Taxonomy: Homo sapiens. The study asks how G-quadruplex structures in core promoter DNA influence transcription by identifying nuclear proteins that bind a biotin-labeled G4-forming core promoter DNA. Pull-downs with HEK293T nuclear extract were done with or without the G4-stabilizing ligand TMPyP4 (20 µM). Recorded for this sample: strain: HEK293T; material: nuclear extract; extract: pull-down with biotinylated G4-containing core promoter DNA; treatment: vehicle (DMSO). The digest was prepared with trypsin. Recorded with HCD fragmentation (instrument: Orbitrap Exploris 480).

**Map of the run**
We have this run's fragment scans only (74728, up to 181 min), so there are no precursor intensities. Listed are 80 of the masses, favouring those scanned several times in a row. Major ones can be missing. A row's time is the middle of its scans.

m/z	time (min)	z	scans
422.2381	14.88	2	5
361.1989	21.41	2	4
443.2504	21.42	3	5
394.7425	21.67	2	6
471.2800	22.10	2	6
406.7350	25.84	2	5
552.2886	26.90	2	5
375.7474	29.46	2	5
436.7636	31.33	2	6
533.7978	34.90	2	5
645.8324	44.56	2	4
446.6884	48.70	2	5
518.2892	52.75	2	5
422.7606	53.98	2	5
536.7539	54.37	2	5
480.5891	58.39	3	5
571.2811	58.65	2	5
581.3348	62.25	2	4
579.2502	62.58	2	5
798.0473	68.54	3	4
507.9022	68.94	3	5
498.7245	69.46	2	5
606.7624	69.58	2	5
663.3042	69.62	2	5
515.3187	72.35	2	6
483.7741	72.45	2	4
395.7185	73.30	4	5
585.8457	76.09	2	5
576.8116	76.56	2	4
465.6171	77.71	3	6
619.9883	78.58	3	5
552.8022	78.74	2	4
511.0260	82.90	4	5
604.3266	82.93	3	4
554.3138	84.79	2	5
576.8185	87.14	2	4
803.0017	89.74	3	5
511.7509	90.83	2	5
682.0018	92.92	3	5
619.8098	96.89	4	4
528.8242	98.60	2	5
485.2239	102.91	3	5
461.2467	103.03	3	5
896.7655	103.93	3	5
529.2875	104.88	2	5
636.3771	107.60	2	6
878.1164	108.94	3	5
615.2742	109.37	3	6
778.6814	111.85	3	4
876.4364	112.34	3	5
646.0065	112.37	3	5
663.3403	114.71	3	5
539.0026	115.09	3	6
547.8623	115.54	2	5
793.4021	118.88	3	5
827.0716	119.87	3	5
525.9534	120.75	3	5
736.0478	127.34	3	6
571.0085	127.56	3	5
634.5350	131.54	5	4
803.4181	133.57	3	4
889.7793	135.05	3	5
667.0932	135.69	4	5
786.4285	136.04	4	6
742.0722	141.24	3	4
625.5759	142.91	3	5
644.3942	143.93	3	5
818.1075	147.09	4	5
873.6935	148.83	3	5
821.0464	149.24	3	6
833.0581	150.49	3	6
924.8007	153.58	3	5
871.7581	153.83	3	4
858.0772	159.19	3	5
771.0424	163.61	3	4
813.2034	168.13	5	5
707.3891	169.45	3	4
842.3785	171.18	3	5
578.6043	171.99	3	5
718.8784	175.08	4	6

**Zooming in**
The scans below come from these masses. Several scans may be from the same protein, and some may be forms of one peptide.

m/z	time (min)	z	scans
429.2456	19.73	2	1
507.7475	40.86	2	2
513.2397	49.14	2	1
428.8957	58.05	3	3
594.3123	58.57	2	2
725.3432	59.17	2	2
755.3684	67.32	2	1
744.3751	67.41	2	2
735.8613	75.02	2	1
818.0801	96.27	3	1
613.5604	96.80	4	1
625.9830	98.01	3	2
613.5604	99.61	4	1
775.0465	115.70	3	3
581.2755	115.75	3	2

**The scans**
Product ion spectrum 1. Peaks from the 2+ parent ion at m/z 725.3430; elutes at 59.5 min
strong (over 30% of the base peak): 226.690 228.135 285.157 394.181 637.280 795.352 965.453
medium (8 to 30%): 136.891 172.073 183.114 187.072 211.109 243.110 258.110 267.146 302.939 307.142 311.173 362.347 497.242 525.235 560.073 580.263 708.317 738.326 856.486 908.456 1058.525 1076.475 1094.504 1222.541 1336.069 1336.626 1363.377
Marked peaks:
795.35 y7
965.45 y9
394.18 y3
637.28 y5
228.14 b2
285.16 b3
738.33 y6
1094.50 y10
307.14 y2
243.11 int(NGA)
1222.54 y12
172.07 int(NG)
267.15 b3-H2O
1076.48 y10-H2O
258.11 int(GAE)
525.24 b6-NH3
580.26 y4
187.07 int(EG)
211.11 b2-NH3
Best candidate: INGAEGIGTGWSC[Carbamidomethyl]K
Probability: 0.99
Source protein: DNA topoisomerase 2-alpha (TOP2A, P11388)

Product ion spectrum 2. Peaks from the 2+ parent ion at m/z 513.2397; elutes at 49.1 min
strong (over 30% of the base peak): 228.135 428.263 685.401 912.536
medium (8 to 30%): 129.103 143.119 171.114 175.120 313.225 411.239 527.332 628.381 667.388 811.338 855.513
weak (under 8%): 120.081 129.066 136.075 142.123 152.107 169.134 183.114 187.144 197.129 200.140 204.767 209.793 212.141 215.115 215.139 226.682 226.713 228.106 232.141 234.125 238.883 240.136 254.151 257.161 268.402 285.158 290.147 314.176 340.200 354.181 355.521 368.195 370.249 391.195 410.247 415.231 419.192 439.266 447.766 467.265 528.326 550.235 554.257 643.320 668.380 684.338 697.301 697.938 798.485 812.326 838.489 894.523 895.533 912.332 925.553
Marked peaks:
175.12 y1
811.34 y6
550.24 y4
197.13 b2-H2O
419.19 y3
187.14 a2
215.14 b2
290.15 y2
697.30 y5
120.08 immonium F
Best candidate: LTNFMEDR
Probability: 0.85
Competing matches: anything else, probability 0.15
Source protein: DNA topoisomerase 2-alpha (TOP2A, P11388) (or a close relative)

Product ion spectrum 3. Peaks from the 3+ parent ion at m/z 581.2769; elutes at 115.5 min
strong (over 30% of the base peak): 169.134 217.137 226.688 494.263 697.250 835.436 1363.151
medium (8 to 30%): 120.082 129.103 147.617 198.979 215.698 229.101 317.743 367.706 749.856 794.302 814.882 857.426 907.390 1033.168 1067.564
Marked peaks:
494.26 y4
217.14 a2
697.25 b6
835.44 y7
794.30 b7
129.10 y1-H2O
814.88 y14 2+
907.39 b8
Best candidate: LMDGEEPLPMLPSYK with a sodium ion in place of a proton (+21.982 Da); the site is not settled
Probability: 0.40
Competing matches: anything else, probability 0.60
Source protein: DNA topoisomerase 2-alpha (TOP2A, P11388), if the peptide is right

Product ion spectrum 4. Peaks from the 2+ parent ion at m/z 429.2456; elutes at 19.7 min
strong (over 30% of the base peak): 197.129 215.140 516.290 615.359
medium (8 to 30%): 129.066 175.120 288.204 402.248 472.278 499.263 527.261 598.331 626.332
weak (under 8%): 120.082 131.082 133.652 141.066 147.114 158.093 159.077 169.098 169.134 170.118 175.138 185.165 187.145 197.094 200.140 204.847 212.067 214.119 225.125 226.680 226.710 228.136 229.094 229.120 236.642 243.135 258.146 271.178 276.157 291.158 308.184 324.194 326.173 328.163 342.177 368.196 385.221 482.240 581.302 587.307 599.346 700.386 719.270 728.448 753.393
Marked peaks:
615.36 y5
516.29 y4
215.14 a2
402.25 y3
175.12 y1
499.26 y4-NH3
288.20 y2
598.33 y5-NH3
243.14 b2
225.13 b2-H2O
229.09 int(NN)
385.22 y3-NH3
214.12 int(VN)
328.16 int(VNN)
271.18 y2-NH3
342.18 int(NNI)
158.09 y1-NH3
200.14 int(NI-CO)
324.19 b3-H2O
308.18 y5 2+
728.45 y6
228.14 int(NI)
Best candidate: EIVNNIR
Probability: 0.99
Source protein: DNA topoisomerase 2-alpha (TOP2A, P11388) (or a close relative)

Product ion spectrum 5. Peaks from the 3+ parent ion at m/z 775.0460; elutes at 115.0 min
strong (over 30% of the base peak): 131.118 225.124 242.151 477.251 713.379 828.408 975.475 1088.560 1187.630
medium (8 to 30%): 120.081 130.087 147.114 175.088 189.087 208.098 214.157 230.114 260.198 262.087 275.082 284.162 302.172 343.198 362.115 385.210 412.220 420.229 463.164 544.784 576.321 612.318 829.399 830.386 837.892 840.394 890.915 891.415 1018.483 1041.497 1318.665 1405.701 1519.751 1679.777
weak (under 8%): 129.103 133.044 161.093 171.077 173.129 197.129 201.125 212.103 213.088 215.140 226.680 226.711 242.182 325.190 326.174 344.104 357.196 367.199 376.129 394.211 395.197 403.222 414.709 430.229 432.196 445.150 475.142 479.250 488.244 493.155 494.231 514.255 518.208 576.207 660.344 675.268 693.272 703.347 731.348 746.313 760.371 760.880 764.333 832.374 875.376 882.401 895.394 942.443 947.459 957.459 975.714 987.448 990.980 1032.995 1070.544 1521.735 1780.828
Marked peaks:
242.15 b2
1088.56 y9
975.48 y8
477.25 y4
713.38 y6
1187.63 y10
828.41 y7
225.12 b2-NH3
576.32 y5
891.42 y15 2+ isotope
284.16 int(TSL-H2O)
1318.67 y11
1405.70 y12
1519.75 y13
262.09 int(TC[Carbamidomethyl])
890.92 y15 2+
343.20 b3
147.11 y1
362.12 int(C[Carbamidomethyl]NS)
189.09 int(TS)
275.08 int(C[Carbamidomethyl]N)
840.39 y14 2+
120.08 immonium F
463.16 int(TC[Carbamidomethyl]NS)
1679.78 y14
412.22 b4-H2O
214.16 a2
1041.50 y18 2+
420.23 y3
260.20 y2
230.11 int(QT)
544.78 y9 2+
130.09 y1-NH3
302.17 int(TSL)
403.22 int(TSLT)
488.24 y8 2+
197.13 int(LT-H2O)
201.13 int(SL)
760.88 y13 2+ isotope
171.08 int(TS-H2O)
133.04 immonium C(cam)
1780.83 y15
376.13 int(TC[Carbamidomethyl]N)
1070.54 y9-H2O
161.09 int(TS-CO)
990.98 y17 2+
215.14 int(LT)
173.13 int(SL-CO)
493.16 int(C[Carbamidomethyl]NSM)
326.17 b3-NH3
344.10 int(C[Carbamidomethyl]NS-H2O)
432.20 int(NSMV)
947.46 y16 2+
357.20 y6 2+
212.10 int(QT-H2O)
882.40 y15-NH3 2+
129.10 y1-H2O
760.37 y13 2+
414.71 y7 2+
1033.00 y18-NH3 2+
957.46 y8-H2O
325.19 b3-H2O
703.35 y12 2+
430.23 b4
Best candidate: LQTSLTC[Carbamidomethyl]NSMVLFDHVGC[Carbamidomethyl]LK
Probability: 0.99
Source protein: DNA topoisomerase 2-alpha (TOP2A, P11388)

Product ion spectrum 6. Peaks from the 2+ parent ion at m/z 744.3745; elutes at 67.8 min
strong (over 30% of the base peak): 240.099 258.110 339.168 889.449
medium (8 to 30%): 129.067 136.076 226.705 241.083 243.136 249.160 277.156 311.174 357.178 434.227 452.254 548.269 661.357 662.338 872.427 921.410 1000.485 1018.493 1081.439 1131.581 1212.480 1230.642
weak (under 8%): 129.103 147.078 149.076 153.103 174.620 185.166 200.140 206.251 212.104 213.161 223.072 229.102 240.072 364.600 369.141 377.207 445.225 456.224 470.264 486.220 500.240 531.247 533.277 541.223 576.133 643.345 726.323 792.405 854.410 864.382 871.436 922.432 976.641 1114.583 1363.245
Marked peaks:
889.45 y8
339.17 b3-H2O
258.11 b2
240.10 b2-H2O
1131.58 y10
1018.49 y9
357.18 b3
548.27 y5
1230.64 y11
661.36 y6
1000.49 y9-H2O
434.23 y4
243.14 int(LE)
872.43 y8-NH3
241.08 b2-NH3
452.25 b4-H2O
213.16 int(VL)
871.44 y8-H2O
185.17 int(VL-CO)
792.41 y7
531.25 y5-NH3
229.10 int(PM)
470.26 b4
445.23 y8 2+
377.21 y3
643.35 y6-H2O
129.10 y1-H2O
Best candidate: EQVLEPMLNGTEK
Probability: 0.99
Source protein: DNA topoisomerase 2-alpha (TOP2A, P11388)

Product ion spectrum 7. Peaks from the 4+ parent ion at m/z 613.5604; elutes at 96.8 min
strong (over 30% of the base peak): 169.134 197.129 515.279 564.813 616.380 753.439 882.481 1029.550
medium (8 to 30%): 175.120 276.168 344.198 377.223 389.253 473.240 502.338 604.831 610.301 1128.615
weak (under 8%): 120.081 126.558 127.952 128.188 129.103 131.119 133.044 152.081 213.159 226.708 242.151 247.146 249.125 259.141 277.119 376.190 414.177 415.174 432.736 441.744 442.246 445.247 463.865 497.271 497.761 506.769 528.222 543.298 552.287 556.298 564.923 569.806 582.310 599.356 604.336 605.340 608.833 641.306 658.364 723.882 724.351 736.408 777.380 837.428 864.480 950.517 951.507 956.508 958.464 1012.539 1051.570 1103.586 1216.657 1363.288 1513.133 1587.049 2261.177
Against scan 5, this peptide measures about 128.10 Da heavier. The peaks in common include that scan's b2. Shifted by that mass, divided by the ion's charge: scan 5's y4 to 605.34 (y5 here), y7 to 956.51 (y8 here), y8 to 1103.59 (y9 here), y8 2+ to 552.29 (y9 2+ here), y9 to 1216.66 (y10 here).
Marked peaks:
344.20 y6-NH3 2+
120.08 immonium F
605.34 y5
1103.59 y9
658.36 y11 2+
242.15 b2
552.29 y9 2+
608.83 y10 2+
129.10 y1-H2O
133.04 immonium C(cam)
1216.66 y10
723.88 y12 2+
956.51 y8
Best candidate: LQTSLTC[Carbamidomethyl]NSMVLFDHVGC[Carbamidomethyl]LKK
Probability: 0.90
Source protein: DNA topoisomerase 2-alpha (TOP2A, P11388)

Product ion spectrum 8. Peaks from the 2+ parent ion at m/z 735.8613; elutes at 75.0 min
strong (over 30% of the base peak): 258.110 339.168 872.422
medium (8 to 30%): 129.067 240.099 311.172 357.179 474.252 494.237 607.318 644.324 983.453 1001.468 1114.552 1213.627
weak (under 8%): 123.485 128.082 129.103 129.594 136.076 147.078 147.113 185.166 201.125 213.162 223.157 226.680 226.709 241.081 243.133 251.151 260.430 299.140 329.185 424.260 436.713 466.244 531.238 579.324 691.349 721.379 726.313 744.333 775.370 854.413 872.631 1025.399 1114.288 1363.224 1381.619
Against scan 6, the neutral mass is about 17.03 Da lighter. Recurring here: scan 6's b2 and b3. Moved by the same mass, divided by the ion's charge: scan 6's y5 to 531.24, y6 to 644.32, y7 to 775.37, y8 to 872.42, y8 2+ to 436.71.
Marked peaks:
872.42 y8
258.11 b2
339.17 b3-H2O
240.10 b2-H2O
983.45 y9-H2O
1114.55 y10
1001.47 y9
644.32 y6
357.18 b3
607.32 y11 2+
1213.63 y11
854.41 y8-H2O
775.37 y7
531.24 y5
129.10 y1-H2O
243.13 int(LE)
185.17 int(VL-CO)
241.08 b2-NH3
213.16 int(VL)
329.19 a3
436.71 y8 2+
147.11 y1
Best candidate: EQVLEPMLN[Ammonia-loss]GTEK
Probability: 0.70
Competing matches: anything else, probability 0.30
Source protein: DNA topoisomerase 2-alpha (TOP2A, P11388), if the peptide is right

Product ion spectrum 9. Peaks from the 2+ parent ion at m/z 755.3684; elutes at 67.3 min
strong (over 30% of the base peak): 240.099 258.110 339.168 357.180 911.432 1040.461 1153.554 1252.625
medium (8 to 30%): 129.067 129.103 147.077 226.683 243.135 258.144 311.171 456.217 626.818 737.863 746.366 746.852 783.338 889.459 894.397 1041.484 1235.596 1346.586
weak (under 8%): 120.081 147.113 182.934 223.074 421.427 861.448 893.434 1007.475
Marked peaks:
911.43 y8
258.11 b2
1153.55 y10
240.10 b2-H2O
1252.63 y11
339.17 b3-H2O
357.18 b3
746.37 precursor-H2O 2+
129.10 y1-H2O
746.85 precursor-NH3 2+
1235.60 y11-NH3
456.22 y8 2+
626.82 y11 2+
243.14 int(LE)
1346.59 b12-NH3
894.40 y8-NH3
147.11 y1
Best candidate: EQVLEPMLNGTEK + a sodium ion in place of a proton (+21.982 Da) (site open)
Probability: 0.40
Competing matches: anything else, probability 0.60
Source protein: DNA topoisomerase 2-alpha (TOP2A, P11388), if the peptide is right

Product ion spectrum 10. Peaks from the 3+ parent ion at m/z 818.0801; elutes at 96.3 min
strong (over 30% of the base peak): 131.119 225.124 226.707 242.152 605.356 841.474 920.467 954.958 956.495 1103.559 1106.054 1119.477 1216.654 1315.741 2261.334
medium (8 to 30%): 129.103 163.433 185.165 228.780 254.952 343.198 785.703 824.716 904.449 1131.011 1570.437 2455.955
Marked peaks:
242.15 b2
1119.48 b10-NH3
1216.65 y10
841.47 y7
1103.56 y9
1315.74 y11
225.12 b2-NH3
956.50 y8
954.96 y16 2+
605.36 y5
904.45 y15 2+
129.10 y1-H2O
343.20 b3
Best candidate: LQTSLTC[Carbamidomethyl]NSMVLFDHVGC[Carbamidomethyl]LKK picked at isotope +1
Probability: 0.99
Source protein: DNA topoisomerase 2-alpha (TOP2A, P11388)

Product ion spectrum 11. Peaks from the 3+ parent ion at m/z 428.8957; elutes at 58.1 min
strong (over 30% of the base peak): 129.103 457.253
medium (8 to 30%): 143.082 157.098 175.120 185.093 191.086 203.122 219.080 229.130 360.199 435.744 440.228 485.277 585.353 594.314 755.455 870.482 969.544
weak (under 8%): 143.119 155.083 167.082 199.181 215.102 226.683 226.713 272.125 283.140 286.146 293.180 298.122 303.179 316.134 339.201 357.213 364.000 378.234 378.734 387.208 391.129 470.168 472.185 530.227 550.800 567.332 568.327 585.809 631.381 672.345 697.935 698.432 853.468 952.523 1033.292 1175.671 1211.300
Marked peaks:
457.25 y4
870.48 y8
219.08 int(SM)
755.46 y7
191.09 int(SM-CO)
585.35 y5
594.31 y11 2+
229.13 y4 2+
485.28 y9 2+
435.74 y8 2+
157.10 a2
185.09 b2
360.20 y3
440.23 y4-NH3
175.12 y1
969.54 y9
298.12 b3-H2O
316.13 b3
378.23 y7 2+
167.08 b2-H2O
550.80 y10 2+
272.13 int(VDG)
283.14 int(PGQ)
698.43 y6
585.81 y11-NH3 2+
293.18 y5 2+
530.23 b5
155.08 int(PG)
952.52 y9-NH3
568.33 y5-NH3
215.10 int(VD)
303.18 y2
Best candidate: PSMVDGLKPGQR
Probability: 0.99
Source protein: DNA topoisomerase 2-alpha (TOP2A, P11388)

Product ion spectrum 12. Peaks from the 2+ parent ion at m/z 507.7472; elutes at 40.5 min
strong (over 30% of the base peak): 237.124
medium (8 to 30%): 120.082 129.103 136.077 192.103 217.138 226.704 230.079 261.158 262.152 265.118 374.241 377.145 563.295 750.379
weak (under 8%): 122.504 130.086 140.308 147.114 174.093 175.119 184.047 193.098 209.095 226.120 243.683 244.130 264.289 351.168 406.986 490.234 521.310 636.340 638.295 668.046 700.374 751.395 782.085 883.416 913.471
Marked peaks:
237.12 a2
136.08 immonium Y
750.38 y6
261.16 y2
129.10 y1-H2O
377.15 int(NDF)
120.08 immonium F
265.12 b2
230.08 int(ND)
374.24 y3
130.09 y1-NH3
521.31 y4
147.11 y1
490.23 int(NDFI)
636.34 y5
244.13 y2-NH3
351.17 a3
Best candidate: TYNDFINK
Probability: 0.99
Source protein: DNA topoisomerase 2-alpha (TOP2A, P11388) (or a close relative)

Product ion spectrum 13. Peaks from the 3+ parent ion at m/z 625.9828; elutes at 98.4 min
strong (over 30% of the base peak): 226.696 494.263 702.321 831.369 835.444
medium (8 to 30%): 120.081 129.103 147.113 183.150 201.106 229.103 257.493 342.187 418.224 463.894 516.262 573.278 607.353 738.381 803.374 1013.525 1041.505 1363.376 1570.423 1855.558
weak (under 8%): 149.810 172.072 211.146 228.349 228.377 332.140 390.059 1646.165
Marked peaks:
831.37 b7
494.26 y4
835.44 y7
702.32 b6
803.37 a7
516.26 b4
183.15 int(PL-CO)
607.35 y5
1041.51 b9
418.22 y7 2+
229.10 int(PM)
573.28 b5
201.11 int(PM-CO)
147.11 y1
738.38 y6
342.19 int(LPM)
129.10 y1-H2O
211.15 int(PL)
Best candidate: RLMDGEEPLPMLPSYK
Probability: 0.99
Source protein: DNA topoisomerase 2-alpha (TOP2A, P11388)

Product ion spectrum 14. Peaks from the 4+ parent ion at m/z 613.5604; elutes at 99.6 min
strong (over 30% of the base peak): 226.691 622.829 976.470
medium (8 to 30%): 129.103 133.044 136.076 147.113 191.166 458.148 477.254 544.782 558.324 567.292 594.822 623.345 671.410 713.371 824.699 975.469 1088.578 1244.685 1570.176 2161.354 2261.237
Compared with scan 5, the neutral mass is about 128.10 Da heavier. The peaks in common include scan 5's y1, y4, y6, y8 and y9 2+. Shifted by that mass: that scan's b4 to 558.32 (b5 here).
Marked peaks:
671.41 b6
975.47 y8
133.04 immonium C(cam)
477.25 y4
544.78 y9 2+
129.10 y1-H2O
558.32 b5
147.11 y1
713.37 y6
567.29 b10 2+
Best candidate: KLQTSLTC[Carbamidomethyl]NSMVLFDHVGC[Carbamidomethyl]LK
Probability: 0.90
Source protein: DNA topoisomerase 2-alpha (TOP2A, P11388)

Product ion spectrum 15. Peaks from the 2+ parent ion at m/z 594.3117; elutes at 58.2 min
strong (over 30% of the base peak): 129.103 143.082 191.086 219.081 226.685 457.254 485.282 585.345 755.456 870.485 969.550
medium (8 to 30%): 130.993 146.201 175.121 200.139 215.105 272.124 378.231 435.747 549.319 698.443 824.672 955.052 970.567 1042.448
Against scan 11, the neutral mass is about 97.06 Da lighter. Recurring here: that scan's y5, y6, y7, y7 2+, y8, y8 2+, y9 and y9 2+. Moved by the same mass: scan 11's b3 to 219.08 (b2 here).
Marked peaks:
457.25 y4
870.49 y8
191.09 a2
755.46 y7
219.08 b2
969.55 y9
585.35 y5
485.28 y9 2+
435.75 y8 2+
378.23 y7 2+
215.11 int(VD)
272.12 int(VDG)
175.12 y1
698.44 y6
Best candidate: SMVDGLKPGQR
Probability: 0.99
Source protein: DNA topoisomerase 2-alpha (TOP2A, P11388)

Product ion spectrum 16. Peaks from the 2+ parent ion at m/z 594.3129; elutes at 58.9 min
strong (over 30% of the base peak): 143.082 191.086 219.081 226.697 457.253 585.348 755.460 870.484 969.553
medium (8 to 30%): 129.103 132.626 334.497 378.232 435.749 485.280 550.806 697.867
Same precursor as scan 15. Shared peaks include scan 15's y4, y5, y7, y7 2+, y8, y8 2+, y9 and y9 2+.
Marked peaks:
457.25 y4
870.48 y8
191.09 a2
219.08 b2
969.55 y9
755.46 y7
585.35 y5
485.28 y9 2+
378.23 y7 2+
435.75 y8 2+
550.81 y10 2+
Best candidate: SMVDGLKPGQR
Probability: 0.99
Source protein: DNA topoisomerase 2-alpha (TOP2A, P11388)

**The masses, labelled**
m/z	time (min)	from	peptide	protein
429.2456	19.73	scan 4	EIVNNIR	TOP2A (or a close relative)
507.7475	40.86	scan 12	TYNDFINK	TOP2A (or a close relative)
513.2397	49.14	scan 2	LTNFMEDR	TOP2A (or a close relative)
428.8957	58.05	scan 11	PSMVDGLKPGQR	TOP2A
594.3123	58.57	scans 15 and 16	SMVDGLKPGQR	TOP2A
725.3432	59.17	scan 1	INGAEGIGTGWSC[Carbamidomethyl]K	TOP2A
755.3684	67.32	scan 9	EQVLEPMLNGTEK plus a sodium ion in place of a proton (+21.982 Da), site not determined (only a guess)	TOP2A, if the peptide is right
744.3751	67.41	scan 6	EQVLEPMLNGTEK	TOP2A
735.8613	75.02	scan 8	EQVLEPMLN[Ammonia-loss]GTEK (uncertain)	TOP2A, if the peptide is right
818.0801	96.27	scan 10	LQTSLTC[Carbamidomethyl]NSMVLFDHVGC[Carbamidomethyl]LKK picked at isotope +1	TOP2A
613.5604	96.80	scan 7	LQTSLTC[Carbamidomethyl]NSMVLFDHVGC[Carbamidomethyl]LKK	TOP2A
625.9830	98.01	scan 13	RLMDGEEPLPMLPSYK	TOP2A
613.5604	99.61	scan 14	KLQTSLTC[Carbamidomethyl]NSMVLFDHVGC[Carbamidomethyl]LK	TOP2A
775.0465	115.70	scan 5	LQTSLTC[Carbamidomethyl]NSMVLFDHVGC[Carbamidomethyl]LK	TOP2A
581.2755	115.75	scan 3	LMDGEEPLPMLPSYK, carrying a sodium ion in place of a proton (+21.982 Da) at an undetermined site (only a guess)	TOP2A, if the peptide is right

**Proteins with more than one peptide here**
- Scans 1, 2, 4, 5, 6, 7, 10, 11, 12, 13, 14, 15 and 16: 11 peptides of DNA topoisomerase 2-alpha (TOP2A, P11388). These scans cover residues 665-672, 694-701, 716-727, 850-863, 871-893, 937-949 and 990-1011 of its 1531 residues. 3 of the peptides could also come from a close relative. Scans 3, 8 and 9 may belong here too.